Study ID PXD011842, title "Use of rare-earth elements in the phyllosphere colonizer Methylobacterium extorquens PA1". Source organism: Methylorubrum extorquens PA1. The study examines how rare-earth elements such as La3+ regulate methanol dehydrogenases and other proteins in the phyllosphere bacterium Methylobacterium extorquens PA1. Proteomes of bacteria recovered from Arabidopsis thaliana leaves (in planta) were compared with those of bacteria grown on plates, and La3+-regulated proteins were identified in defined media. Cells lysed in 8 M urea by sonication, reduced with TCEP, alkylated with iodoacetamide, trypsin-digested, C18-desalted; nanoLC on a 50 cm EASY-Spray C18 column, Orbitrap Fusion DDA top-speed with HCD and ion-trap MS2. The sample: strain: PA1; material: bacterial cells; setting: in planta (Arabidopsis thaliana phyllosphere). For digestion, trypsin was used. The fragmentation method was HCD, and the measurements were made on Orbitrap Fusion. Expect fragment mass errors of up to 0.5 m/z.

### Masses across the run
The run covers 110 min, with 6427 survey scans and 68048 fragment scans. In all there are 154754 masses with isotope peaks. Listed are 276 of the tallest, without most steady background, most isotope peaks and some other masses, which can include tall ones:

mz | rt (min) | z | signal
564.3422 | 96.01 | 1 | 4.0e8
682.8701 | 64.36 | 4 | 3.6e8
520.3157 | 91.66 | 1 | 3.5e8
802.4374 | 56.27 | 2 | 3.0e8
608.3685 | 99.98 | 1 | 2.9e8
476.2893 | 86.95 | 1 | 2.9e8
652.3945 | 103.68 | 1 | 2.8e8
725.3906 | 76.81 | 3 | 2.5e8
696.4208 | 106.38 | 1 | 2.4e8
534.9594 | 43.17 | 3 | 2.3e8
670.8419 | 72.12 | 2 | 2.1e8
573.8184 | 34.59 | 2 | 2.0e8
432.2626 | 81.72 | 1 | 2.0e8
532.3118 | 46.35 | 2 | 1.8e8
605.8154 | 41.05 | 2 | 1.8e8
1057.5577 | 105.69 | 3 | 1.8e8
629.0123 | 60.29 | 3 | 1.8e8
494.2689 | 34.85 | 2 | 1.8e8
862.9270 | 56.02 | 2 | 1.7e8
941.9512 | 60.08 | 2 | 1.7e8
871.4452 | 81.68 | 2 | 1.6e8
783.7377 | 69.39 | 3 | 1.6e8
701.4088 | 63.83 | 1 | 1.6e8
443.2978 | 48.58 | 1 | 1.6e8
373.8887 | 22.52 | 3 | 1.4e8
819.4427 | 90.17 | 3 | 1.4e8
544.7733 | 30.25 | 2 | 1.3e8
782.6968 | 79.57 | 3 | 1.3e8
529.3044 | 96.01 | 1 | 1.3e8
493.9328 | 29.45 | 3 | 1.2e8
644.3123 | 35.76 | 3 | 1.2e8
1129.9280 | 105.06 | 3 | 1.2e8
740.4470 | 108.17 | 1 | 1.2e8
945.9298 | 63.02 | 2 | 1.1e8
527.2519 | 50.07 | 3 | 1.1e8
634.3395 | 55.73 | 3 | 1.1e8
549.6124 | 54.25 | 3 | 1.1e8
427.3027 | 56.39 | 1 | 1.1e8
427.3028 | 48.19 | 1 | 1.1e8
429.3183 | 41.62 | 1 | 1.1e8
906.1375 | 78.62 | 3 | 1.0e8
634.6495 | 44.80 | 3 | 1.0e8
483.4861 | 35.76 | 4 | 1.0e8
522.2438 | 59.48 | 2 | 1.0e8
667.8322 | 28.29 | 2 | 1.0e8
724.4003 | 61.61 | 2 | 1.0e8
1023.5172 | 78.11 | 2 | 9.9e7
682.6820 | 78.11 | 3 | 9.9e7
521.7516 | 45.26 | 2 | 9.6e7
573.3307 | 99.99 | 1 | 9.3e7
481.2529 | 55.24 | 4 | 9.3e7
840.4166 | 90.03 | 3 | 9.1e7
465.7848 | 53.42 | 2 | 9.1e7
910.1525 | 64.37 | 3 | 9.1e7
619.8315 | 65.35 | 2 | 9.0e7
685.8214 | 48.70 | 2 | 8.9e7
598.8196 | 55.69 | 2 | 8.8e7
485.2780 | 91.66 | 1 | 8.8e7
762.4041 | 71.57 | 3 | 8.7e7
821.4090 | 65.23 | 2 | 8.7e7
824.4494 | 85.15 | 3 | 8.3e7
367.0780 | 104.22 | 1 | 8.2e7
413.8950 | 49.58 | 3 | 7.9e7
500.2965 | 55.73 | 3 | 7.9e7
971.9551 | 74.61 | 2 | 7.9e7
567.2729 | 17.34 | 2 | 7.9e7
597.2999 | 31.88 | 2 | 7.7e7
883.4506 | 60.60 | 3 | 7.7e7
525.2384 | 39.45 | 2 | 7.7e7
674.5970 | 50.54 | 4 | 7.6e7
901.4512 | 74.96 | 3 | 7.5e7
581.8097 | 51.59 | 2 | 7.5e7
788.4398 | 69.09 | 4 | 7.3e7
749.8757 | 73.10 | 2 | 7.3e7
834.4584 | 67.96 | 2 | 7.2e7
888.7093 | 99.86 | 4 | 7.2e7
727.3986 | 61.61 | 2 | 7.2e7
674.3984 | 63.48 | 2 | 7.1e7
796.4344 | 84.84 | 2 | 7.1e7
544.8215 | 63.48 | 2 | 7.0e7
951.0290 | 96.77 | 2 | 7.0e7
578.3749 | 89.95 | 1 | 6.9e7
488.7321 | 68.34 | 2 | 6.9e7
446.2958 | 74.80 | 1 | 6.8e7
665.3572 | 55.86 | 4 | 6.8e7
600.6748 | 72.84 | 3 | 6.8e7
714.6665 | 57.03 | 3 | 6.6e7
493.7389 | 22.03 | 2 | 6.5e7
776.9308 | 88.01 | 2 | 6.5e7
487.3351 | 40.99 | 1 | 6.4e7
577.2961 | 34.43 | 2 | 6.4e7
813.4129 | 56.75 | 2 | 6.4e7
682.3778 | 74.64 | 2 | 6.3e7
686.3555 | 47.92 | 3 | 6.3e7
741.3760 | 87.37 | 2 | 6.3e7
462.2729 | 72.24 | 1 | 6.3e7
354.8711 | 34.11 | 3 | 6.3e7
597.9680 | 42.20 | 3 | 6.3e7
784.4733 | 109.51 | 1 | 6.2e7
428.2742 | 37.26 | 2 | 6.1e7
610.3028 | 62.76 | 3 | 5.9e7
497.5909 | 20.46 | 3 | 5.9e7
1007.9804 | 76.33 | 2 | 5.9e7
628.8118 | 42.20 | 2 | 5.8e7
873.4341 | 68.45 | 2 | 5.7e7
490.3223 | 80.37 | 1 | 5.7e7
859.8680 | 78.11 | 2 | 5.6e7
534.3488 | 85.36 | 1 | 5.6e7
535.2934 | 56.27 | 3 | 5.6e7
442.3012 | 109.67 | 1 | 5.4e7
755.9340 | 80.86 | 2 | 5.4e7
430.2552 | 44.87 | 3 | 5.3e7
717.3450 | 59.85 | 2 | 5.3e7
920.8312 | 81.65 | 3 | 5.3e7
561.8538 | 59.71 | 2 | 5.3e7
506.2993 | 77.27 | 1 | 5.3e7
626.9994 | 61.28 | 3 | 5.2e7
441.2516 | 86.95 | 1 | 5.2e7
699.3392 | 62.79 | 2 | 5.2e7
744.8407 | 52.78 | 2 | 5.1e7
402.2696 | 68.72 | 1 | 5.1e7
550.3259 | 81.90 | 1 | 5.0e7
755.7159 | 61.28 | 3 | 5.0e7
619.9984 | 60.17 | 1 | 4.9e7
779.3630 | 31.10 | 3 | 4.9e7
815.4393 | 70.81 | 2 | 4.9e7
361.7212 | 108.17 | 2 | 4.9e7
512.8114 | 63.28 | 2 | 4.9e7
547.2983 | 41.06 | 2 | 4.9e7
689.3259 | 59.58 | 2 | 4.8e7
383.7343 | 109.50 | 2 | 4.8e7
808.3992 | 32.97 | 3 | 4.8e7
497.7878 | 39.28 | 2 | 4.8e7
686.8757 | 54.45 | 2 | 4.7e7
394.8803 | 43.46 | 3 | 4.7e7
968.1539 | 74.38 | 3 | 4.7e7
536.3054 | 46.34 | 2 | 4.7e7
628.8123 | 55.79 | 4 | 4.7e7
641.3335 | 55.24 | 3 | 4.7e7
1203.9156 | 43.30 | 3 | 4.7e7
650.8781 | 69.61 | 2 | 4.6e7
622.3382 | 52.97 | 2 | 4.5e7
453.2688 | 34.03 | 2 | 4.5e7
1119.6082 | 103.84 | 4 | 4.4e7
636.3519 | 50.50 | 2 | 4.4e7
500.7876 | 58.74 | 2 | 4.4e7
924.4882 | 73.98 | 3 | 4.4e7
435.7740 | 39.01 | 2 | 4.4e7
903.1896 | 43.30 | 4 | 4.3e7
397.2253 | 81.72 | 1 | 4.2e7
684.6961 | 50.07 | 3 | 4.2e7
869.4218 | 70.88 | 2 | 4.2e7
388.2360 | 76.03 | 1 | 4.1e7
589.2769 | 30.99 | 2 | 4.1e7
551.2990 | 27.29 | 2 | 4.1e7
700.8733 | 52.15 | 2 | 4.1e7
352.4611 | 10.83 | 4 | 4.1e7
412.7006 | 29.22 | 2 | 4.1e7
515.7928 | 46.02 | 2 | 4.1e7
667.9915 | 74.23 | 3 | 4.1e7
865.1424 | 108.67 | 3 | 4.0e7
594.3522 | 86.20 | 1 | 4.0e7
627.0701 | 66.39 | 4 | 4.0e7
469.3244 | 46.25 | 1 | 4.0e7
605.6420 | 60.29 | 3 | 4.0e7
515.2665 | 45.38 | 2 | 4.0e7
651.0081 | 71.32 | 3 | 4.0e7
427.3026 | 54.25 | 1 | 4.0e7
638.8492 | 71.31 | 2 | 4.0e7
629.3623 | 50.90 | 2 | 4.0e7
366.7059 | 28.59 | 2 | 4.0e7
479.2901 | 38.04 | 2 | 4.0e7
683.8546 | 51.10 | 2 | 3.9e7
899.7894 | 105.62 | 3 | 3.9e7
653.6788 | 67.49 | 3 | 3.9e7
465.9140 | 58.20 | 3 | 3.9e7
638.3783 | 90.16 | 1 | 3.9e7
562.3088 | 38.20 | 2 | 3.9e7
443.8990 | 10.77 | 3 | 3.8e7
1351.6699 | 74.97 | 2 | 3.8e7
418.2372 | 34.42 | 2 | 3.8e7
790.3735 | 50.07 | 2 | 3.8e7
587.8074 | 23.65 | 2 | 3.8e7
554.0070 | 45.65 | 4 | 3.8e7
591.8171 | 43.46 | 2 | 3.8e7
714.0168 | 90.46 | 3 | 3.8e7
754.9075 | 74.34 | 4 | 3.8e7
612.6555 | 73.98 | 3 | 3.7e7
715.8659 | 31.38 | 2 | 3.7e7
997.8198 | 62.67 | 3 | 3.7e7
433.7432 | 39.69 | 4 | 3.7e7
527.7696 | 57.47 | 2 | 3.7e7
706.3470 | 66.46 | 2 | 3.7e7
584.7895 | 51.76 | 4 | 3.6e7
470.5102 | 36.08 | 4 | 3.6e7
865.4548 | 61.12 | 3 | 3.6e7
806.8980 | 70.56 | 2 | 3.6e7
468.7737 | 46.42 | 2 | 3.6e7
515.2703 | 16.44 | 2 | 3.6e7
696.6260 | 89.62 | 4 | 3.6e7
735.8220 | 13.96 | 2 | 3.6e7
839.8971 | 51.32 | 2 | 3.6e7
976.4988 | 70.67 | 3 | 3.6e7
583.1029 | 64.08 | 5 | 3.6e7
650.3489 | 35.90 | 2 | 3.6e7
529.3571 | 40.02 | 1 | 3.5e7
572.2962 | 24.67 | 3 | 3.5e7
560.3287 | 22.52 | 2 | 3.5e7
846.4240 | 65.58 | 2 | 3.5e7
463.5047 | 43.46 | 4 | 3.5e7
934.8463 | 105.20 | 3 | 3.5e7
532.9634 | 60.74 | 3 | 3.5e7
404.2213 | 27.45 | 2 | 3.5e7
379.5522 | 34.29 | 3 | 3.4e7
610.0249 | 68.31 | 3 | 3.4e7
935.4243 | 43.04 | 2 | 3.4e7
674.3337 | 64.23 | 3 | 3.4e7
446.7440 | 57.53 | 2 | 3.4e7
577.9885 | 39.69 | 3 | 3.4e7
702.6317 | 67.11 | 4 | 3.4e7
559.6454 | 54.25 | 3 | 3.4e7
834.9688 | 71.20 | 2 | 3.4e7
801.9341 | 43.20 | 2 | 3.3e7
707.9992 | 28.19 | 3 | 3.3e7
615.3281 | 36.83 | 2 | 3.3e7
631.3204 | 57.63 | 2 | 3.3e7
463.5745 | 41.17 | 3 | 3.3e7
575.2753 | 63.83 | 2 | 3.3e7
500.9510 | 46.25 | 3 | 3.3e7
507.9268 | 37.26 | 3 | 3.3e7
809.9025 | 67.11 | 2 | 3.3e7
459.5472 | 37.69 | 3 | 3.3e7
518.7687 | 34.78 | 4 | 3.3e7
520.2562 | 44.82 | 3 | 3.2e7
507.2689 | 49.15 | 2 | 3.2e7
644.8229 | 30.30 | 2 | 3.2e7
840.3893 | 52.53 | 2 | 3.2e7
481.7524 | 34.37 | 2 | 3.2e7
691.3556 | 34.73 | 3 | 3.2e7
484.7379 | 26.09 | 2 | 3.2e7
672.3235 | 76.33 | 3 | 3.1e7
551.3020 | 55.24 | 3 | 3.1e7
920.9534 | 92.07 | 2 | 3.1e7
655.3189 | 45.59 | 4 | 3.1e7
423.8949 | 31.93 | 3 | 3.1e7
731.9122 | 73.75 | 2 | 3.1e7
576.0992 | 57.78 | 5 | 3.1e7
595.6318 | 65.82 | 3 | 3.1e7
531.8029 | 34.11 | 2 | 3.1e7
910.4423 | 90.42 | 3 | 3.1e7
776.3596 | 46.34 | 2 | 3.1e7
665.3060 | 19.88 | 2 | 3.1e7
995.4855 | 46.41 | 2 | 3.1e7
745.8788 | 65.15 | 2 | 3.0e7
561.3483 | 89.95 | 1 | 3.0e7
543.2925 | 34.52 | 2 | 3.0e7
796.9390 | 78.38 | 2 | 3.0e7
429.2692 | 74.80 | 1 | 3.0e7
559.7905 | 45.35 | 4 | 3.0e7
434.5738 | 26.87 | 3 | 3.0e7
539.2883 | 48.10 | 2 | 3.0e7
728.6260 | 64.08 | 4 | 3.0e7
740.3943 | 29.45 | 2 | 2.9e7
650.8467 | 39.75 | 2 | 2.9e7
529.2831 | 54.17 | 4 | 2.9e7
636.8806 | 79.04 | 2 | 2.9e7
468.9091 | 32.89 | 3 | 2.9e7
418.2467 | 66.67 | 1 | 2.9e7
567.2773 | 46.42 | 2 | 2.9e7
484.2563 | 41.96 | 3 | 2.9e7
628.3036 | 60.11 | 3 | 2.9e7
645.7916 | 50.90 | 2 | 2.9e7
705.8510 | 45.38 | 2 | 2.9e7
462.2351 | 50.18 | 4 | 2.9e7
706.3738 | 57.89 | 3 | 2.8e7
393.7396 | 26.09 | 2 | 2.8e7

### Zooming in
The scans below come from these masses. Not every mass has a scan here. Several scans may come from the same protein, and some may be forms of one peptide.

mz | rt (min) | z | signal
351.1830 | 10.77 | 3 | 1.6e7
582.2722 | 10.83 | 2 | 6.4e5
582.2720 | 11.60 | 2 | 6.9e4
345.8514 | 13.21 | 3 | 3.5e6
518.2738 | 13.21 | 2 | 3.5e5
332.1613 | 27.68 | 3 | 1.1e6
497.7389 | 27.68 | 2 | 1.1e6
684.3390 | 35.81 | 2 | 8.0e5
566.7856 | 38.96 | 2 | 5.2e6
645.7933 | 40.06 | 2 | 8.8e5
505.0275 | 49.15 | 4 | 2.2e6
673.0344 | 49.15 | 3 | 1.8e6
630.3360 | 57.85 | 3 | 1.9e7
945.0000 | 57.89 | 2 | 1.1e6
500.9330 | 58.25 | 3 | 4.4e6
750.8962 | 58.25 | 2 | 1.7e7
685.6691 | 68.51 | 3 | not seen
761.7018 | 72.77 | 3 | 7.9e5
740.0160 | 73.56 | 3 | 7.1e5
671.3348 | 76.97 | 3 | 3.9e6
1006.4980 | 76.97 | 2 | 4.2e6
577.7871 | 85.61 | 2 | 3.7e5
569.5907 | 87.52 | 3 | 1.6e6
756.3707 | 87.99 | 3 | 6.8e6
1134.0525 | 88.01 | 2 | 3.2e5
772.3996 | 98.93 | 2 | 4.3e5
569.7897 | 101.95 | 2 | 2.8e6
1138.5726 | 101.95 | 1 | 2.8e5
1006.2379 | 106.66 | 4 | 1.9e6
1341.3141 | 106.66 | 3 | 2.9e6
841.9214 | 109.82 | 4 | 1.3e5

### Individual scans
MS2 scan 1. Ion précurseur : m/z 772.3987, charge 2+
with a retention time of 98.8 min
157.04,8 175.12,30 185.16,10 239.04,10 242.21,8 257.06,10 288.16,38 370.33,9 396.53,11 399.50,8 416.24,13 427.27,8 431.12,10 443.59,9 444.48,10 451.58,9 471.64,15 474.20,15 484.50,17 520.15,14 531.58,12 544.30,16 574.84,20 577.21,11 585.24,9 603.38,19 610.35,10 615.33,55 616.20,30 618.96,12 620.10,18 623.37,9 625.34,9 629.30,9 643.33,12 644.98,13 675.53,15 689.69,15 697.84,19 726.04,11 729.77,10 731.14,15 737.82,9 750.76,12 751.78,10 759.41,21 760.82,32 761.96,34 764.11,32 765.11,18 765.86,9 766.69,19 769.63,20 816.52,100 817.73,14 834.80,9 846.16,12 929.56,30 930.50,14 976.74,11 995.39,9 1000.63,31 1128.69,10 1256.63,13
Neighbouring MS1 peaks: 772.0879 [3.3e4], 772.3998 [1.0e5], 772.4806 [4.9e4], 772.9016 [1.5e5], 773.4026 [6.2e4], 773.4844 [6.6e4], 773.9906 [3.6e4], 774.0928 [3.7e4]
What each peak is: 816.52: y8, 615.33: b5, 288.16: b2 or y2, 1000.63: y10, 175.12: y1 or b1, 929.56: y9, 759.41: y7, 603.38: y5, 544.30: b4, 474.20: y4, 930.50: y9 isotope, 1256.63: b12 or y12, 416.24: b3, 1128.69: y11
ID: (+43.01)-MLQQAIGGVEGEIR
Probability: 0.90
Protein: Catalase (BK022_07855, A0A1S1P294, Methylorubrum extorquens)

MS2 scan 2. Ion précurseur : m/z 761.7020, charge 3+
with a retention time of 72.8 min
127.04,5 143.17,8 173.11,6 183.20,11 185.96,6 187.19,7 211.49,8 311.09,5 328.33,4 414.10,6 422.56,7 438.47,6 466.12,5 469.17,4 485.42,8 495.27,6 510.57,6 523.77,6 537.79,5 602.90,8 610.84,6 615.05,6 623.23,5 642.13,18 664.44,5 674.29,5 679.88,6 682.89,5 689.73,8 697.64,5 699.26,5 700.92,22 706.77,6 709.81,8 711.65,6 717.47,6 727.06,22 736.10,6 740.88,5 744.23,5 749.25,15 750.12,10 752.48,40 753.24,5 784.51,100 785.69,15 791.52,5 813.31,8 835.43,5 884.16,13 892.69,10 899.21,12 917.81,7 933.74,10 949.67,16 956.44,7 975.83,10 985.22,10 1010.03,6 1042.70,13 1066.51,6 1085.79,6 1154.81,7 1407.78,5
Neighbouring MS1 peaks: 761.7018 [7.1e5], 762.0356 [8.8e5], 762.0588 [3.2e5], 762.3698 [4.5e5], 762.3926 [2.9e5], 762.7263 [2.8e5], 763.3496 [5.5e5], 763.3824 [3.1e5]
What each peak is: 784.51: y13++, 727.06: y12-H2O++, 642.13: y10++, 949.67: y16++, 899.21: y15++, 183.20: b2-H2O, 985.22: y17++, 892.69: y7, 813.31: b8, 173.11: a2, 1085.79: y19++, 736.10: y12++, 699.26: b7-NH3, 469.17: b5-H2O
ID: LSNATNDPGMKDM(+15.99)WSFLIAR
Probability: 0.95
Protein: Catalase (BK022_07855, A0A1S1P294, Methylorubrum extorquens)

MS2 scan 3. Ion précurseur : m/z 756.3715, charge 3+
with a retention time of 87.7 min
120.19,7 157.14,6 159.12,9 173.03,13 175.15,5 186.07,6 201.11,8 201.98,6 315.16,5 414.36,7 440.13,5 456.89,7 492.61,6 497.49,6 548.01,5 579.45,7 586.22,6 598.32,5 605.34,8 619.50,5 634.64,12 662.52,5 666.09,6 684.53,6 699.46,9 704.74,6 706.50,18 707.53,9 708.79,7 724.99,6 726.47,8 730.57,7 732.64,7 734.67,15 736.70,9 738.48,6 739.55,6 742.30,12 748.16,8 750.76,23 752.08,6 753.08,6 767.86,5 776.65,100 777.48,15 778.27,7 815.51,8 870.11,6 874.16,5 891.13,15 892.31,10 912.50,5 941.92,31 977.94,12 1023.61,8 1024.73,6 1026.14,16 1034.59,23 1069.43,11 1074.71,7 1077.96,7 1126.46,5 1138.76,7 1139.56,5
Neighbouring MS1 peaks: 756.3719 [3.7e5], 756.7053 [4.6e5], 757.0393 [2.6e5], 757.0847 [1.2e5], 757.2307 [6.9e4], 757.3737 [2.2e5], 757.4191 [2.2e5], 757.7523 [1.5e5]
Against scan 2, the neutral mass is about 15.99 Da lighter. Shifted by that mass, divided by the ion's charge: that scan's y13++ to 776.65, y15++ to 891.13, y16++ to 941.92.
What each peak is: 776.65: y13++, 941.92: y16++, 750.76: precursor-H2O+++, 706.50: y6, 891.13: y15++, 173.03: a2, 699.46: y11++, 159.12: W immonium, 707.53: y6 isotope, 201.11: b2, 1023.61: y8, 120.19: F immonium, 1138.76: y9, 1024.73: y8 isotope, 157.14: y1-H2O, 175.15: y1, 315.16: b3, 619.50: y5
ID: LSNATNDPGMKDMWSFLIAR
Probability: 0.99
Protein: Catalase (BK022_07855, A0A1S1P294, Methylorubrum extorquens)

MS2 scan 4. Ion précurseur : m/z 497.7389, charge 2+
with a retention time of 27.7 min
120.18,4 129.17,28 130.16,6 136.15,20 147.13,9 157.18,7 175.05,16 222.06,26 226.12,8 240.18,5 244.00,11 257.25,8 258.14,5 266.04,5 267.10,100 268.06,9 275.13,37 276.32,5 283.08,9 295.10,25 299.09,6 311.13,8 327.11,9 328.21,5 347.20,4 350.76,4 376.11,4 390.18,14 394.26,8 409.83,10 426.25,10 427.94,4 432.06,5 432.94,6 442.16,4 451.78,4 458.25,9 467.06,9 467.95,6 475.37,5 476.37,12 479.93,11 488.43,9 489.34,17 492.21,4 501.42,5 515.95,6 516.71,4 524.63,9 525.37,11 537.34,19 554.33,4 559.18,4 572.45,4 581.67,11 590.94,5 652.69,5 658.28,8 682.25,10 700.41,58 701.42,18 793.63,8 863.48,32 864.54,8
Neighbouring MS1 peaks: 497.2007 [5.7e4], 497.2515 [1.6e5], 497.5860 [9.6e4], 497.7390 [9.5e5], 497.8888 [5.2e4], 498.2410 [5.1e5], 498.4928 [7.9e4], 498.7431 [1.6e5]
What each peak is: 267.10: a2, 700.41: y5, 275.13: y2, 863.48: y6, 295.10: b2, 136.15: Y immonium, 537.34: y4, 701.42: y5 isotope, 390.18: y3, 147.13: y1, 458.25: b3, 864.54: y6 isotope, 257.25: y2-H2O, 120.18: F immonium, 350.76: y5++
ID: MYYFDKK
Probability: 0.99
Protein: Catalase (BK022_07855, A0A1S1P294, Methylorubrum extorquens)

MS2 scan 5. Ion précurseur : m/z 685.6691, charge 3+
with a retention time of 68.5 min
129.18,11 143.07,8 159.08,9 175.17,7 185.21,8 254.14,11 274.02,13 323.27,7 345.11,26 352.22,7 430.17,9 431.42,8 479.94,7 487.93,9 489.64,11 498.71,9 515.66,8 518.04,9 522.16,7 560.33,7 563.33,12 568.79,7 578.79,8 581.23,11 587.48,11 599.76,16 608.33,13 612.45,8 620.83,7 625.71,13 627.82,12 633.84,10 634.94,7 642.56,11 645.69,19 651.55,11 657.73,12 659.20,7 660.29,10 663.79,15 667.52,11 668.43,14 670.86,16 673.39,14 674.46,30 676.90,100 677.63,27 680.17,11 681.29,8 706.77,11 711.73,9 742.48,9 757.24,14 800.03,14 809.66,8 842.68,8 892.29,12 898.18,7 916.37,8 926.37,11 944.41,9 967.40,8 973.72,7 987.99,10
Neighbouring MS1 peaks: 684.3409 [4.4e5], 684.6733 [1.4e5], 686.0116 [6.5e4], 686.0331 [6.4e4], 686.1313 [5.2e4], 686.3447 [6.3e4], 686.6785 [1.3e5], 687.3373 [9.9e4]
What each peak is: no assignments
ID: no confident match

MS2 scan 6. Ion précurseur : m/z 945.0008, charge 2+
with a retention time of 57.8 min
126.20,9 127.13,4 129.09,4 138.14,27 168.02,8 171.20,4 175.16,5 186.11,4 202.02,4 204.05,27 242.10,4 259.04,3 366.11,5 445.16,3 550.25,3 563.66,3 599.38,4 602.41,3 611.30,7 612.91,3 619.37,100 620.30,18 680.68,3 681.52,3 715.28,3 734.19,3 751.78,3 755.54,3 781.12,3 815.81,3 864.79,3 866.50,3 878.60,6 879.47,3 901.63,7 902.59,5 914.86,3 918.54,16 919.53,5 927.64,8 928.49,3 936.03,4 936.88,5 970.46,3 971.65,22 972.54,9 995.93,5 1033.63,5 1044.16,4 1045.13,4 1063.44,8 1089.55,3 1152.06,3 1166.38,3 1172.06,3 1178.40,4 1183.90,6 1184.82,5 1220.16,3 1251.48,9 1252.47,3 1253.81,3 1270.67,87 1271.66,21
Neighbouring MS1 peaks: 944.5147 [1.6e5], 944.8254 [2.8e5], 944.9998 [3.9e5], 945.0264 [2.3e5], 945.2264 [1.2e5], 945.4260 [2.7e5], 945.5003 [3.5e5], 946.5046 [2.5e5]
What each peak is: 619.37: y5, 1270.67: b11, 971.65: b8, 620.30: y5 isotope, 918.54: y8, 972.54: b8 isotope, 1033.63: y9, 919.53: y8 isotope, 175.16: y1, 936.03: precursor-H2O++, 242.10: b2, 602.41: y5-NH3
ID: LQYPVRVDSPDPIYAR
Probability: 0.90
Protein: Catalase (BK022_07855, A0A1S1P294, Methylorubrum extorquens)

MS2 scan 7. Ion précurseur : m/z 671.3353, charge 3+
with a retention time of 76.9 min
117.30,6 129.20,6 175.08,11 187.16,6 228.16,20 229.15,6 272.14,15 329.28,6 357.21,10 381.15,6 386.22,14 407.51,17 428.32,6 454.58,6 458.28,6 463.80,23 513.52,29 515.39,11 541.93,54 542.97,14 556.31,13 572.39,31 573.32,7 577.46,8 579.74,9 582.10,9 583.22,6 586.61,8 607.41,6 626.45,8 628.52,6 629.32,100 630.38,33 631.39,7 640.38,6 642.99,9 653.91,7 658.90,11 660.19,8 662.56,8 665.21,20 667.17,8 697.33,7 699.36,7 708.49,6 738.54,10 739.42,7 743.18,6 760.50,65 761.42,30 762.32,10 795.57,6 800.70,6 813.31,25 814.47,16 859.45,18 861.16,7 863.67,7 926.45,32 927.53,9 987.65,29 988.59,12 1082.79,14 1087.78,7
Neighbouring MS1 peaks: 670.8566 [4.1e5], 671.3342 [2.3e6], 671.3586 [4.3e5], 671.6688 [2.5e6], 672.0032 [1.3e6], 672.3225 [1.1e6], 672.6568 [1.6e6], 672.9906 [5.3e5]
What each peak is: 629.32: y6, 760.50: y7, 541.93: b12++, 630.38: y6 isotope, 926.45: b10, 572.39: y5, 761.42: y7 isotope, 987.65: y10, 513.52: b11++, 813.31: b9, 463.80: b10++, 228.16: b2, 859.45: y8, 407.51: b9++, 814.47: b9 isotope, 272.14: y2, 386.22: y3, 1082.79: b12, 556.31: b6, 988.59: y10 isotope, 175.08: y1, 515.39: y4, 357.21: b3, 927.53: b10 isotope, 577.46: b13++, 573.32: y5 isotope, 428.32: b4, 329.28: a3
ID: VQEAGAADAIVGAVMGGENPR
Probability: 0.99
Protein: Catalase (BK022_07855, A0A1S1P294, Methylorubrum extorquens)

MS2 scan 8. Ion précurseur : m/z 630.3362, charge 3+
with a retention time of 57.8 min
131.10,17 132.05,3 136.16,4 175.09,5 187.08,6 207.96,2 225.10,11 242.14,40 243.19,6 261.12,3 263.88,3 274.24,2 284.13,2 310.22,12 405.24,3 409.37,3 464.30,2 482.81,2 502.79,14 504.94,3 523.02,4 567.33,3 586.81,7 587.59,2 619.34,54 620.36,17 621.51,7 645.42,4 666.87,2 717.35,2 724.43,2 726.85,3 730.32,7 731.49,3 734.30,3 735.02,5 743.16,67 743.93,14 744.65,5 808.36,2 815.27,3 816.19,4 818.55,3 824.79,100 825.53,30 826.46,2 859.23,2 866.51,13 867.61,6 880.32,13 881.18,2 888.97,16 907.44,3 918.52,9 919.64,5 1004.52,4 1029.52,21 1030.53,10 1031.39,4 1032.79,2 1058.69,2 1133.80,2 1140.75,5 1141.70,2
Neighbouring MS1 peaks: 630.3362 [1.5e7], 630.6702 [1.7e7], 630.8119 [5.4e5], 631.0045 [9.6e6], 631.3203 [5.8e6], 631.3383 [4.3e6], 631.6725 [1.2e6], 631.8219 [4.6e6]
The same neutral mass as scan 6, in a different charge state and at about the same time. The peaks in common include scan 6's b2, y1, y5 and y8.
What each peak is: 824.79: y14++, 743.16: y13++, 619.34: y5, 242.14: b2, 620.36: y5 isotope, 310.22: y5++, 225.10: b2-NH3, 918.52: y8, 175.09: y1, 919.64: y8 isotope, 136.16: Y immonium, 409.37: y3, 734.30: y6, 405.24: b3, 717.35: y6-NH3, 1058.69: b9
ID: LQYPVRVDSPDPIYAR
Probability: 0.99
Protein: Catalase (BK022_07855, A0A1S1P294, Methylorubrum extorquens)

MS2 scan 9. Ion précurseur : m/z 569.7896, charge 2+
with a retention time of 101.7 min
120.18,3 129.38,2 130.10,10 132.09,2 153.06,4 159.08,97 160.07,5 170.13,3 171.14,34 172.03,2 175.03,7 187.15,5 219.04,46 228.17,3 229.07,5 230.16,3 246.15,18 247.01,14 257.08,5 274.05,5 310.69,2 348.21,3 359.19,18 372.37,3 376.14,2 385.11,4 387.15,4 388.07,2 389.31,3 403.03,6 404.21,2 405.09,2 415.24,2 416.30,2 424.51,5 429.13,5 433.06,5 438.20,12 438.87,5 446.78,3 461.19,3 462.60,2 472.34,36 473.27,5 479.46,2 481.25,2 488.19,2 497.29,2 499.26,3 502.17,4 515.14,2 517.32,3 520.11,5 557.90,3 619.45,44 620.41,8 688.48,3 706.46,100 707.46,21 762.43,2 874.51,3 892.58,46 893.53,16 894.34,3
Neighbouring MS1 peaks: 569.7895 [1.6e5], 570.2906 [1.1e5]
Compared with scan 3, the neutral mass is about 1128.53 Da lighter. The peaks in common include scan 3's y1, y5 and y6.
What each peak is: 706.46: y6, 159.08: W immonium, 219.04: a2, 892.58: y7, 619.45: y5, 472.34: y4, 707.46: y6 isotope, 359.19: y3, 246.15: y2, 620.41: y5 isotope, 175.03: y1, 433.06: b3, 520.11: b4, 473.27: y4 isotope, 502.17: b4-H2O, 874.51: y7-H2O, 688.48: y6-H2O, 120.18: F immonium, 405.09: a3, 762.43: b6-H2O, 415.24: b3-H2O
ID: DMWSFLIAR
Probability: 0.99
Protein: Catalase (BK022_07855, A0A1S1P294, Methylorubrum extorquens)

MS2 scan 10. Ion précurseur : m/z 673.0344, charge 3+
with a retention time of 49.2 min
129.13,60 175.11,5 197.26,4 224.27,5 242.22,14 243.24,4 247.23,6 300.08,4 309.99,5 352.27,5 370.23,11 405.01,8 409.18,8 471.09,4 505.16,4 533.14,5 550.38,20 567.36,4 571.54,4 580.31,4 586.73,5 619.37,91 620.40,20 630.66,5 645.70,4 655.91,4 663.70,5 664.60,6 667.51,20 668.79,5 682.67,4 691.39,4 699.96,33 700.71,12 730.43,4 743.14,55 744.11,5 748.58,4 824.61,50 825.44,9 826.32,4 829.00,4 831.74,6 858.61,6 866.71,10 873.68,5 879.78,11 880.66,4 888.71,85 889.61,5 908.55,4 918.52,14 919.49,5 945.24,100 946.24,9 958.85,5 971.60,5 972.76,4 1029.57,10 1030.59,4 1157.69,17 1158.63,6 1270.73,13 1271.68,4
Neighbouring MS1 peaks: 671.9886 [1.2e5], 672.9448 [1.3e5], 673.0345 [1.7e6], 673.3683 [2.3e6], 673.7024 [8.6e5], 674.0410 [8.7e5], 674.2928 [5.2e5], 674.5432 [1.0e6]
Relative to scan 6, the neutral mass is about 128.09 Da heavier. Recurring here: that scan's y1, y5 and y8. Shifted by that mass: that scan's b2 to 370.23 (b3 here).
What each peak is: 945.24: y16++, 619.37: y5, 888.71: y15++, 743.14: y13++, 824.61: y14++, 699.96: b12++, 550.38: b9++, 620.40: y5 isotope, 242.22: b2, 918.52: y8, 1270.73: y11-H2O, 879.78: y15-H2O++ or y15-NH3++, 370.23: b3, 409.18: y3, 352.27: b3-H2O, 175.11: y1, 224.27: b2-H2O, 919.49: y8 isotope, 748.58: b13++
ID: KLQYPVRVDSPDPIYAR
Probability: 0.99
Protein: Catalase (BK022_07855, A0A1S1P294, Methylorubrum extorquens)

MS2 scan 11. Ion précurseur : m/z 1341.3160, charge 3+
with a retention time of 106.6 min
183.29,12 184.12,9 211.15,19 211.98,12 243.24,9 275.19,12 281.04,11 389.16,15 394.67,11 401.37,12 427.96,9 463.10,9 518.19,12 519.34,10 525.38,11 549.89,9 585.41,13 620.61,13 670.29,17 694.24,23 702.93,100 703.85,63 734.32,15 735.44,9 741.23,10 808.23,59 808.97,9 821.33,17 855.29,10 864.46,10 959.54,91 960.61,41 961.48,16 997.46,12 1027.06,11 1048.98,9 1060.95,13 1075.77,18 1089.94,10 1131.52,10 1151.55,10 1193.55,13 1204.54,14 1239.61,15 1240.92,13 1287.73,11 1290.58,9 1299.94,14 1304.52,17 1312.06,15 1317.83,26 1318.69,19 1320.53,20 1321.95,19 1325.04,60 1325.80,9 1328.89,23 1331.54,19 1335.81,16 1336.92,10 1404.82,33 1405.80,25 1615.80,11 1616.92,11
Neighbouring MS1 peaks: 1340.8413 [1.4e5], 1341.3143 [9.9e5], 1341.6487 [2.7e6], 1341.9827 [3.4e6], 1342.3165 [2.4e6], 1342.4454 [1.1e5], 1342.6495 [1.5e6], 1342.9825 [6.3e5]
What each peak is: 702.93: y12++, 959.54: y8, 808.23: y14++, 960.61: y8 isotope, 1404.82: y12, 1405.80: y12 isotope, 389.16: y3, 1239.61: b10, 734.32: y6, 1204.54: b22++, 1193.55: y10, 620.61: b10++, 518.19: y4, 275.19: y2, 864.46: y15++, 1151.55: b9-NH3, 741.23: b6, 1290.58: y11-NH3, 243.24: b4++
ID: DTMHQQQWLAVIEELGGTEGALPIPNSFPQSEENQK
Probability: 0.90
Protein: Catalase (BK022_07855, A0A1S1P294, Methylorubrum extorquens)

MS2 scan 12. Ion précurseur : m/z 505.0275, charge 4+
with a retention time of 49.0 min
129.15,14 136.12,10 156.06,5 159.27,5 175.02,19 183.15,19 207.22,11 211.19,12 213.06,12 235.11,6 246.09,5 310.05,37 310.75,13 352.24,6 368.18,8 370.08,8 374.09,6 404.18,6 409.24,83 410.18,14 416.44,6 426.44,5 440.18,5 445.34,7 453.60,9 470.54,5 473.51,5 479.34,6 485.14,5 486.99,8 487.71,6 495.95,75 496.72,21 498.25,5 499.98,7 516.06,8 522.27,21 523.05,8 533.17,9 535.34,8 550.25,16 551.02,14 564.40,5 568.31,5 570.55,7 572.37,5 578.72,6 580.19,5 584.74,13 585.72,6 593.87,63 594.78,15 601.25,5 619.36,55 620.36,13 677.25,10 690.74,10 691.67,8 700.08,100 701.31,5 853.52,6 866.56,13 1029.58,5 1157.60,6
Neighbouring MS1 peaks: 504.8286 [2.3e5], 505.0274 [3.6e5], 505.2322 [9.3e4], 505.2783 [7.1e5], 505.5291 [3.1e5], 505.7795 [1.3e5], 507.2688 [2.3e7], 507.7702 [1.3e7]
Same neutral mass as scan 10, in a different charge state and at about the same time. Recurring here: scan 10's b3, b12++, y1, y3 and y5.
What each peak is: 700.08: b12++, 409.24: y3, 495.95: y13+++, 593.87: b10++, 619.36: y5, 310.05: y5++, 522.27: y4, 175.02: y1, 550.25: b9++ or y14+++, 410.18: y3 isotope, 620.36: y5 isotope, 584.74: b10-H2O++, 136.12: Y immonium, 533.17: b4, 370.08: b3, 352.24: b3-H2O, 416.44: y7++, 601.25: y5-H2O, 246.09: y2
ID: KLQYPVRVDSPDPIYAR
Probability: 0.99
Protein: Catalase (BK022_07855, A0A1S1P294, Methylorubrum extorquens)

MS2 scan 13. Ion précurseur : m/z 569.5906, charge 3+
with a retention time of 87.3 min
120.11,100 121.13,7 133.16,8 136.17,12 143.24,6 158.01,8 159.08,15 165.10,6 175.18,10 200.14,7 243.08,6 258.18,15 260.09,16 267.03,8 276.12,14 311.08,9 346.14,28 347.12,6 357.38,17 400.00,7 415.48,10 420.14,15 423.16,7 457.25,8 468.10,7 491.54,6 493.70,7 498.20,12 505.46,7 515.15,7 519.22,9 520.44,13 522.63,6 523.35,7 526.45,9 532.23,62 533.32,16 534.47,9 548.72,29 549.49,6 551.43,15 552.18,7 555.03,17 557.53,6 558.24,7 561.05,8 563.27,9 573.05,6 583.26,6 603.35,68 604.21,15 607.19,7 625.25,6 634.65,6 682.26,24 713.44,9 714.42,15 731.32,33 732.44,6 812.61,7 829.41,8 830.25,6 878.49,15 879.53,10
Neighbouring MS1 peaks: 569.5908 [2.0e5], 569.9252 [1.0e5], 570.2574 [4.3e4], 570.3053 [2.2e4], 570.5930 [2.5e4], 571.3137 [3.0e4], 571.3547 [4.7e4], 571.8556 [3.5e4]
What each peak is: 120.11: F immonium, 603.35: y5, 532.23: y4, 731.32: y6, 346.14: y3, 682.26: b5, 533.32: y4 isotope, 260.09: b2, 604.21: y5 isotope, 159.08: W immonium, 878.49: y7, 136.17: Y immonium, 879.53: y7 isotope, 175.18: y1, 415.48: b6++, 519.22: b4, 829.41: b6, 732.44: y6 isotope
ID: VC(+57.02)MQYFFQAWGNR
Probability: 0.99
Protein: Catalase (BK022_07855, A0A1S1P294, Methylorubrum extorquens)

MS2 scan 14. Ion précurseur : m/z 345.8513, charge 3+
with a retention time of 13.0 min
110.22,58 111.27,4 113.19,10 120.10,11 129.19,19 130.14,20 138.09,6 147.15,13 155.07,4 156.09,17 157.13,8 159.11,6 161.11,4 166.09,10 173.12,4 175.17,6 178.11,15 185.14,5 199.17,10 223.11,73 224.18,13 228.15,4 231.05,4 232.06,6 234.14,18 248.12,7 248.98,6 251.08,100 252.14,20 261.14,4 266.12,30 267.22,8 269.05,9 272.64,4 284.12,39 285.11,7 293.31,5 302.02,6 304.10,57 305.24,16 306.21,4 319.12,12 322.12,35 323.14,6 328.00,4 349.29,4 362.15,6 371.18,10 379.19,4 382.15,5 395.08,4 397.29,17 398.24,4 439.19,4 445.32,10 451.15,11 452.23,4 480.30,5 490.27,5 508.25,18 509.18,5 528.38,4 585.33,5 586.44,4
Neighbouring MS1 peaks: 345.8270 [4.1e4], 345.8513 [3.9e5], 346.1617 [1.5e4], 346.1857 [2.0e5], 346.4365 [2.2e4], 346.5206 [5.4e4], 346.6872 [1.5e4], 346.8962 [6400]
What each peak is: 251.08: b2, 223.11: a2, 110.22: H immonium, 304.10: b3-H2O, 284.12: y2, 322.12: b3, 266.12: y2-H2O, 508.25: b5, 397.29: y3, 147.15: y1, 451.15: b4, 199.17: y3++, 445.32: b8++, 585.33: y5, 509.18: b5 isotope, 379.19: y3-H2O, 398.24: y3 isotope, 452.23: b4 isotope
ID: HIAEGMLHK
Probability: 0.99
Protein: Catalase (BK022_07855, A0A1S1P294, Methylorubrum extorquens)

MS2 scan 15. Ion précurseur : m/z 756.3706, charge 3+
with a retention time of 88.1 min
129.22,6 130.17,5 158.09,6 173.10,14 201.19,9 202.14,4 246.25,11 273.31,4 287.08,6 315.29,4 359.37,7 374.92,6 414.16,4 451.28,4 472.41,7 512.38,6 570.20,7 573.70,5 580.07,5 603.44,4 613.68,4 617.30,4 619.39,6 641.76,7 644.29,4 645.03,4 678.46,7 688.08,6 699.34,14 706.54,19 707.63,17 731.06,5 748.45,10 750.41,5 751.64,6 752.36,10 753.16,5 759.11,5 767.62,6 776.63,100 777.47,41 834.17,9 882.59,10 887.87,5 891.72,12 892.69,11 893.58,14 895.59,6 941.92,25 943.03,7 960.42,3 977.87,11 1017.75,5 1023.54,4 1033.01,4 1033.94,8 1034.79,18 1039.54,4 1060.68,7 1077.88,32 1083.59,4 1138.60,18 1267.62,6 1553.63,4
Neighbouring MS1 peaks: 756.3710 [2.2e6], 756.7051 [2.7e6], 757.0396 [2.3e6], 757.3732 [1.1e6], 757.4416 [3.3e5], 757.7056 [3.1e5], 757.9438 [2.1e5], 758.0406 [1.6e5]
Same precursor as scan 3 and at about the same time. Shared peaks include that scan's b2, b3, y5, y6, y8, y9, y13++ and y16++.
What each peak is: 776.63: y13++, 1077.88: y19++, 941.92: y16++, 706.54: y6, 1138.60: y9, 173.10: a2, 699.34: b7-NH3 or y11++, 246.25: y2, 201.19: b2, 834.17: y14++, 1033.94: y18++, 472.41: y4, 359.37: y3, 619.39: y5, 767.62: y13-H2O++, 315.29: b3, 1023.54: y8
ID: LSNATNDPGMKDMWSFLIAR
Probability: 0.99
Protein: Catalase (BK022_07855, A0A1S1P294, Methylorubrum extorquens)

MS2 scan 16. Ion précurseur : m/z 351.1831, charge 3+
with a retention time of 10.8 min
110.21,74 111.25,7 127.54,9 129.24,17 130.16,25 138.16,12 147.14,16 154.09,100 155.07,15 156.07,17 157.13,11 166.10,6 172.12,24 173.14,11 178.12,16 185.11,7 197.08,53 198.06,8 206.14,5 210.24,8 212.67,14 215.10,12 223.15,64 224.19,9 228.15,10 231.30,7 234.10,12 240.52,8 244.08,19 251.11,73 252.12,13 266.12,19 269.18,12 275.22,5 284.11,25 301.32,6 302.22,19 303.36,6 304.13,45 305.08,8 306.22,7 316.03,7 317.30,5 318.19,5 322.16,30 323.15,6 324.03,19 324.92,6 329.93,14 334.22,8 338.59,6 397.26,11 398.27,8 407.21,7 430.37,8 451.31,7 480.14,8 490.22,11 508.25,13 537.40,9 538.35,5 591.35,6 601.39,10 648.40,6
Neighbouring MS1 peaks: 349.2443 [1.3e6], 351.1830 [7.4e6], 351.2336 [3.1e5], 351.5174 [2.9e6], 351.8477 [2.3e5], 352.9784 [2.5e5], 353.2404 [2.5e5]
Compared with scan 14, this peptide measures about 16.00 Da heavier. The peaks in common include scan 14's b2, b3, b4, b5, y1, y2 and y3. Moved by the same mass: scan 14's y5 to 601.39.
What each peak is: 110.21: H immonium, 251.11: b2, 223.15: a2, 304.13: b3-H2O, 322.16: b3, 284.11: y2, 266.12: y2-H2O, 147.14: y1, 508.25: b5, 397.26: y3, 490.22: b5-H2O, 601.39: y5, 451.31: b4, 301.32: y5++
ID: HIAEGM(+15.99)LHK
Probability: 0.99
Protein: Catalase (BK022_07855, A0A1S1P294, Methylorubrum extorquens)

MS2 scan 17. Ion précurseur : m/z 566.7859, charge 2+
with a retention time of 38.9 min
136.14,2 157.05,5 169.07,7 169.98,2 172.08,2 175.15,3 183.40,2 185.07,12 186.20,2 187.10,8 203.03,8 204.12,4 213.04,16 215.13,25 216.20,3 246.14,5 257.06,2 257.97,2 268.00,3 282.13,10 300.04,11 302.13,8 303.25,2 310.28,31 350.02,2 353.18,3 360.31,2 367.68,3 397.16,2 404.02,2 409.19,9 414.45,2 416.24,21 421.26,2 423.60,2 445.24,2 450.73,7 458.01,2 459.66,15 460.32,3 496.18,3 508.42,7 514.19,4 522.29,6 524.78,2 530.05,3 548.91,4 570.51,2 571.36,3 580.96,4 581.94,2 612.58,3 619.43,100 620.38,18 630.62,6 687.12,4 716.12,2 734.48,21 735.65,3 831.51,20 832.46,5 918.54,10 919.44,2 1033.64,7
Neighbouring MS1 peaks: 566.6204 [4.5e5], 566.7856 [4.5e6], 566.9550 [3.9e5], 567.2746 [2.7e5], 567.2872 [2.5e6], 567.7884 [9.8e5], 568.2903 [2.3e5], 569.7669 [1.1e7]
Against scan 8, this peptide measures about 756.43 Da lighter. Recurring here: scan 8's y1, y3, y5, y5++, y6 and y8. Shifted by that mass: that scan's b9 to 302.13 (b3 here).
What each peak is: 619.43: y5, 310.28: y5++, 215.13: b2, 734.48: y6, 416.24: y7++, 831.51: y7, 620.38: y5 isotope, 459.66: y8++, 918.54: y8, 409.19: y3, 302.13: b3, 187.10: a2, 1033.64: y9, 522.29: y4, 832.46: y7 isotope, 246.14: y2, 514.19: b5, 735.65: y6 isotope, 175.15: y1, 496.18: b5-H2O, 136.14: Y immonium, 919.44: y8 isotope
ID: VDSPDPIYAR
Probability: 0.99
Protein: Catalase (BK022_07855, A0A1S1P294, Methylorubrum extorquens)

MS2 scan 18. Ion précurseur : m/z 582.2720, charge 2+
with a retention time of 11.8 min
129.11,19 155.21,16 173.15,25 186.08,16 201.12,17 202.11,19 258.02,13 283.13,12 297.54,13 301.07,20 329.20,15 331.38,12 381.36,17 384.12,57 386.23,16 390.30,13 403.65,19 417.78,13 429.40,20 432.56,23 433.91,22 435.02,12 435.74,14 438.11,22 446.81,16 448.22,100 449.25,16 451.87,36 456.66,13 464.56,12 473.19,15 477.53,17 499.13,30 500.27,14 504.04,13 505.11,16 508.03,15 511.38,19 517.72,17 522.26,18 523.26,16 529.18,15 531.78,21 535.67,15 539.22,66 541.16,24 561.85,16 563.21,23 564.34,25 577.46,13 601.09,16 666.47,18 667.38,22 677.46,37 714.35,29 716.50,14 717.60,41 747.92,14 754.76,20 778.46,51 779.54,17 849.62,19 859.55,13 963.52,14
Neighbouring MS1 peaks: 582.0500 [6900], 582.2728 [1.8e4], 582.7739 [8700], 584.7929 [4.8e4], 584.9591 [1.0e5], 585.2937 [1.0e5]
What each peak is: 448.22: y4, 778.46: y7, 677.46: y6, 173.15: a2, 563.21: y5, 129.11: y1-H2O, 849.62: y8, 779.54: y7 isotope, 201.12: b2, 449.25: y4 isotope, 386.23: b4, 963.52: y9, 716.50: b7
ID: LSNATNDPGM(+15.99)K
Probability: 0.99
Protein: Catalase (BK022_07855, A0A1S1P294, Methylorubrum extorquens)

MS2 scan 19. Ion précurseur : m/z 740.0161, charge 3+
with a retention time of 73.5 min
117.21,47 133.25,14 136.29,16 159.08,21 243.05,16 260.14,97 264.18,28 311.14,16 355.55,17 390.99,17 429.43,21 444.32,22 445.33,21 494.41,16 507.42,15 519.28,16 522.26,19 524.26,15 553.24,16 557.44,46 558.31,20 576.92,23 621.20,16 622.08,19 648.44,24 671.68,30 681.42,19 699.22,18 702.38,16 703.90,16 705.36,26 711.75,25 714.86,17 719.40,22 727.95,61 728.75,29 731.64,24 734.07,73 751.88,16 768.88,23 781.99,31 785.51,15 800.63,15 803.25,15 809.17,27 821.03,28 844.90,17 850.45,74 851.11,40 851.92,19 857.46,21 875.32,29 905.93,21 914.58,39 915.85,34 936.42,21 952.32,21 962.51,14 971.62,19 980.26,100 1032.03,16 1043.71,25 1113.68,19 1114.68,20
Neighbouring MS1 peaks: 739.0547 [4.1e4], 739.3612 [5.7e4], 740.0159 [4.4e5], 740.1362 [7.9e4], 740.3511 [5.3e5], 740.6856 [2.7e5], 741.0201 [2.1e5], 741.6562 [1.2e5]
Against scan 13, the neutral mass is about 511.28 Da heavier. Recurring here: scan 13's b2 and b4. Shifted by that mass: that scan's y3 to 857.46 (y8 here), y4 to 1043.71 (y9 here), y5 to 1114.68 (y10 here).
What each peak is: 980.26: y16++, 260.14: b2, 850.45: y14++, 734.07: precursor-H2O+++, 557.44: y10++, 914.58: y15++, 1043.71: y9, 768.88: y13++, 159.08: W immonium, 429.43: y8++, 857.46: y8, 1114.68: y10, 681.42: b10++, 522.26: y9++, 622.08: y11++, 390.99: b3, 844.90: b13++, 519.28: b4, 800.63: y7
ID: VC(+57.02)MQYFFQAWGNRAPNTK
Probability: 0.99
Protein: Catalase (BK022_07855, A0A1S1P294, Methylorubrum extorquens)

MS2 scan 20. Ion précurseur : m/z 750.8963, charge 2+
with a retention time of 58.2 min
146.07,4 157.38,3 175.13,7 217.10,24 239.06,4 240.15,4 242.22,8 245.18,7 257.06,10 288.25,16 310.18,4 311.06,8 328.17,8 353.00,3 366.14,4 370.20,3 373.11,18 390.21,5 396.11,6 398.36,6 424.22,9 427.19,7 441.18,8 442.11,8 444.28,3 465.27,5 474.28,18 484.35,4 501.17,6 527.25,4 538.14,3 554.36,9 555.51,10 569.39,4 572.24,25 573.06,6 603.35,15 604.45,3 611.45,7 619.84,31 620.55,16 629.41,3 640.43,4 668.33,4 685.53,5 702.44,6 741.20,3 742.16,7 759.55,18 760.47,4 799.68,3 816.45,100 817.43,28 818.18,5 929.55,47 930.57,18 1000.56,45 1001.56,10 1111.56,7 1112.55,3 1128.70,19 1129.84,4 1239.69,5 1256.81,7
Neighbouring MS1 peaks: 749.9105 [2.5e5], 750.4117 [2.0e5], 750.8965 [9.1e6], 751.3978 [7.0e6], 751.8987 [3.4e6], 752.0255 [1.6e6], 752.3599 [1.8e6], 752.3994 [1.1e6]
Compared with scan 1, this peptide measures about 43.00 Da lighter. The peaks in common include that scan's y4, y5, y7, y8, y9, y10 and y11. Moved by the same mass: scan 1's b3 to 373.11, b5 to 572.24.
What each peak is: 816.45: y8, 929.55: y9, 1000.56: y10, 619.84: y12-H2O++, 817.43: y8 isotope, 572.24: b5, 217.10: a2, 1128.70: y11, 373.11: b3, 759.55: y7, 474.28: y4, 930.57: y9 isotope, 288.25: y2, 603.35: y5, 1001.56: y10 isotope, 554.36: b5-H2O, 1111.56: y11-NH3, 245.18: b2, 1256.81: y12, 175.13: y1, 702.44: y6, 573.06: b5 isotope, 1239.69: y12-NH3, 465.27: y9++, 484.35: b4-NH3, 760.47: y7 isotope, 668.33: b6-NH3, 1129.84: y11 isotope, 604.45: y5 isotope, 1112.55: y11-NH3 isotope
ID: MLQQAIGGVEGEIR
Probability: 0.99
Protein: Catalase (BK022_07855, A0A1S1P294, Methylorubrum extorquens)

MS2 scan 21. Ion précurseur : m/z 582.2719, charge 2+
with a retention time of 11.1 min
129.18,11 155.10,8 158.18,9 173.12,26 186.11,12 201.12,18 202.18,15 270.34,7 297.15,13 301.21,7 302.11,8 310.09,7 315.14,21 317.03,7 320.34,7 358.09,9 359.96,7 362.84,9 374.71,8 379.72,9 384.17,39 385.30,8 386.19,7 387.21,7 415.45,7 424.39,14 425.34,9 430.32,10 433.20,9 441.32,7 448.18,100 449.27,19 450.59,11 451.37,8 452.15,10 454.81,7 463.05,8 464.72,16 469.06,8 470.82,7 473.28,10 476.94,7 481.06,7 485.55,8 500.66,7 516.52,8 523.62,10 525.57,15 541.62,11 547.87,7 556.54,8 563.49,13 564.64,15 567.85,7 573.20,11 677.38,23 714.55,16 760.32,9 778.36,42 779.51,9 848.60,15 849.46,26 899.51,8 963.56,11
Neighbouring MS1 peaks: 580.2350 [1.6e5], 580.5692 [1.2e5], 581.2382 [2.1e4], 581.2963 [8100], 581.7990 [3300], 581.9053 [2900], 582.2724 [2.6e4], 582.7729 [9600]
Same precursor as scan 18. Shared peaks include that scan's b2, y4, y5, y6, y7, y8 and y9.
What each peak is: 448.18: y4, 778.36: y7, 173.12: a2, 849.46: y8, 677.38: y6, 315.14: b3, 449.27: y4 isotope, 201.12: b2, 297.15: b3-H2O, 563.49: y5, 129.18: y1-H2O, 963.56: y9, 430.32: y4-H2O, 760.32: y7-H2O, 779.51: y7 isotope
ID: LSNATNDPGM(+15.99)K
Probability: 0.98
Protein: Catalase (BK022_07855, A0A1S1P294, Methylorubrum extorquens)

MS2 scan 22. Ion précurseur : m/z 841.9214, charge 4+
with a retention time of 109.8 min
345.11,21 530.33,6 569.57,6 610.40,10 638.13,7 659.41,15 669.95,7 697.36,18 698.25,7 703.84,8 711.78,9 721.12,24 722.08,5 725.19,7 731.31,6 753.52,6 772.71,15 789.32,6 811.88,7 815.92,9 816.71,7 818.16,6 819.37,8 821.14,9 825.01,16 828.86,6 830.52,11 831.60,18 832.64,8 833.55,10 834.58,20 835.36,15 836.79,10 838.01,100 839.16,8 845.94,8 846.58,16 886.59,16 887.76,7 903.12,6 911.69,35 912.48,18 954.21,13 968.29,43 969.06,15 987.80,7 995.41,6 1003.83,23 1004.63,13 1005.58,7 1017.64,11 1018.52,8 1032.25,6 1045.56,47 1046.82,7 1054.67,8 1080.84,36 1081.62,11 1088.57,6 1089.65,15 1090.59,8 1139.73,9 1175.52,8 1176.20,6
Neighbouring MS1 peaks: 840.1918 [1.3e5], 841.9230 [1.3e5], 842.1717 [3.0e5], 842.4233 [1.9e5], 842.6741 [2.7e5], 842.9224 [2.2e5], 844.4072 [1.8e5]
What each peak is: 838.01: y16++, 968.29: b17++, 1080.84: b20-H2O++, 911.69: b16++, 1003.83: b18++, 886.59: y8, 1089.65: b20++, 772.71: y15++, 659.41: y6, 1017.64: y9, 610.40: b5, 845.94: b15++, 1018.52: y9 isotope, 725.19: b13++, 887.76: y8 isotope, 1088.57: y10, 530.33: y5
ID: DMLLHTATEEIGHIEMLATAVAMNLENAPTK
Probability: 0.99
Protein: Catalase (BK022_07855, A0A1S1P294, Methylorubrum extorquens)

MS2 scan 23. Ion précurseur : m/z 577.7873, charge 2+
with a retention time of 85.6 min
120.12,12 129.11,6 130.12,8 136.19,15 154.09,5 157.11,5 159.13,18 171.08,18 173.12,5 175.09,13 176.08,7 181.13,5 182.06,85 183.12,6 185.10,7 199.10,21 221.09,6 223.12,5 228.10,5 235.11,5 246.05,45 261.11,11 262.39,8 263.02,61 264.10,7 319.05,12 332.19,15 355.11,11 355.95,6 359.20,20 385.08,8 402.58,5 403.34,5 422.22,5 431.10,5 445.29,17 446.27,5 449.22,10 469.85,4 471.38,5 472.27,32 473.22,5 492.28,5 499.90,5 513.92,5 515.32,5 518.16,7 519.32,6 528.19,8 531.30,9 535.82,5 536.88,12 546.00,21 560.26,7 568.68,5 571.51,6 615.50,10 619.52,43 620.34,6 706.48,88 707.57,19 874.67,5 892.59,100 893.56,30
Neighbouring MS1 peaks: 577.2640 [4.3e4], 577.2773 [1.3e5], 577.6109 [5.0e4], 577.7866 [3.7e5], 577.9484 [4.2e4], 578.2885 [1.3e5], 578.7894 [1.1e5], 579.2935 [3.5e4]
Against scan 9, the neutral mass is about 16.00 Da heavier. Recurring here: that scan's y1, y2, y3, y4, y5, y6 and y7. Shifted by that mass: that scan's b3 to 449.22.
What each peak is: 892.59: y7, 706.48: y6, 263.02: b2, 246.05: y2, 619.52: y5, 472.27: y4, 893.56: y7 isotope, 359.20: y3, 707.57: y6 isotope, 159.13: W immonium, 175.09: y1, 120.12: F immonium, 449.22: b3, 518.16: b4-H2O, 620.34: y5 isotope, 235.11: a2, 473.22: y4 isotope, 228.10: y2-H2O, 431.10: b3-H2O, 157.11: y1-H2O
ID: DM(+15.99)WSFLIAR
Probability: 0.99
Protein: Catalase (BK022_07855, A0A1S1P294, Methylorubrum extorquens)

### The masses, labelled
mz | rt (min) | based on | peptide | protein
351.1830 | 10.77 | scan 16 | HIAEGM(+15.99)LHK | Catalase (A0A1S1P294)
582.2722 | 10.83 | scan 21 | LSNATNDPGM(+15.99)K | Catalase (A0A1S1P294)
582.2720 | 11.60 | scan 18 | LSNATNDPGM(+15.99)K | Catalase (A0A1S1P294)
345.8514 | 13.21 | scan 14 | HIAEGMLHK | Catalase (A0A1S1P294)
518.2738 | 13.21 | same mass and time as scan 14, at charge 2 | HIAEGMLHK | Catalase (A0A1S1P294)
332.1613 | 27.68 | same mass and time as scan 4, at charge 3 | MYYFDKK | Catalase (A0A1S1P294)
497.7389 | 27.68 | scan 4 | MYYFDKK | Catalase (A0A1S1P294)
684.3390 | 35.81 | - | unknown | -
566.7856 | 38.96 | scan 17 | VDSPDPIYAR | Catalase (A0A1S1P294)
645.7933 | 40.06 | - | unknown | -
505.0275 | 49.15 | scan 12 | KLQYPVRVDSPDPIYAR | Catalase (A0A1S1P294)
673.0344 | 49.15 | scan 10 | KLQYPVRVDSPDPIYAR | Catalase (A0A1S1P294)
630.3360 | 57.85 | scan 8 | LQYPVRVDSPDPIYAR | Catalase (A0A1S1P294)
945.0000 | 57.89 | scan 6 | LQYPVRVDSPDPIYAR | Catalase (A0A1S1P294)
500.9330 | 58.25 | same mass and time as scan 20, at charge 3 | MLQQAIGGVEGEIR | Catalase (A0A1S1P294)
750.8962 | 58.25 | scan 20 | MLQQAIGGVEGEIR | Catalase (A0A1S1P294)
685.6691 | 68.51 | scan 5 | unknown | -
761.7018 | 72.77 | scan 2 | LSNATNDPGMKDM(+15.99)WSFLIAR | Catalase (A0A1S1P294)
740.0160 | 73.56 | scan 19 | VC(+57.02)MQYFFQAWGNRAPNTK | Catalase (A0A1S1P294)
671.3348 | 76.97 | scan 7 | VQEAGAADAIVGAVMGGENPR | Catalase (A0A1S1P294)
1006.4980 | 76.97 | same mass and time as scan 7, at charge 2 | VQEAGAADAIVGAVMGGENPR | Catalase (A0A1S1P294)
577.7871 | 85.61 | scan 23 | DM(+15.99)WSFLIAR | Catalase (A0A1S1P294)
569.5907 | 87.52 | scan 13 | VC(+57.02)MQYFFQAWGNR | Catalase (A0A1S1P294)
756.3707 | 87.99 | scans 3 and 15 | LSNATNDPGMKDMWSFLIAR | Catalase (A0A1S1P294)
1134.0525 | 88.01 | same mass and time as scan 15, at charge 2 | LSNATNDPGMKDMWSFLIAR | Catalase (A0A1S1P294)
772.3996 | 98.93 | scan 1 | (+43.01)-MLQQAIGGVEGEIR | Catalase (A0A1S1P294)
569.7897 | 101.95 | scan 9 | DMWSFLIAR | Catalase (A0A1S1P294)
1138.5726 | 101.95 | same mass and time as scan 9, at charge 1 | DMWSFLIAR | Catalase (A0A1S1P294)
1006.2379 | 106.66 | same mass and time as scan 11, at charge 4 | DTMHQQQWLAVIEELGGTEGALPIPNSFPQSEENQK | Catalase (A0A1S1P294)
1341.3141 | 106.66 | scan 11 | DTMHQQQWLAVIEELGGTEGALPIPNSFPQSEENQK | Catalase (A0A1S1P294)
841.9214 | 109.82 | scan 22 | DMLLHTATEEIGHIEMLATAVAMNLENAPTK | Catalase (A0A1S1P294)

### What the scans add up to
- Scans 1, 2, 3, 4, 6, 7, 8, 9, 10, 11, 12, 13, 14, 15, 16, 17, 18, 19, 20, 21, 22 and 23: 14 peptides of Catalase (BK022_07855, A0A1S1P294, Methylorubrum extorquens). These scans cover residues 1-55, 58-118 and 169-224 of its 285 residues.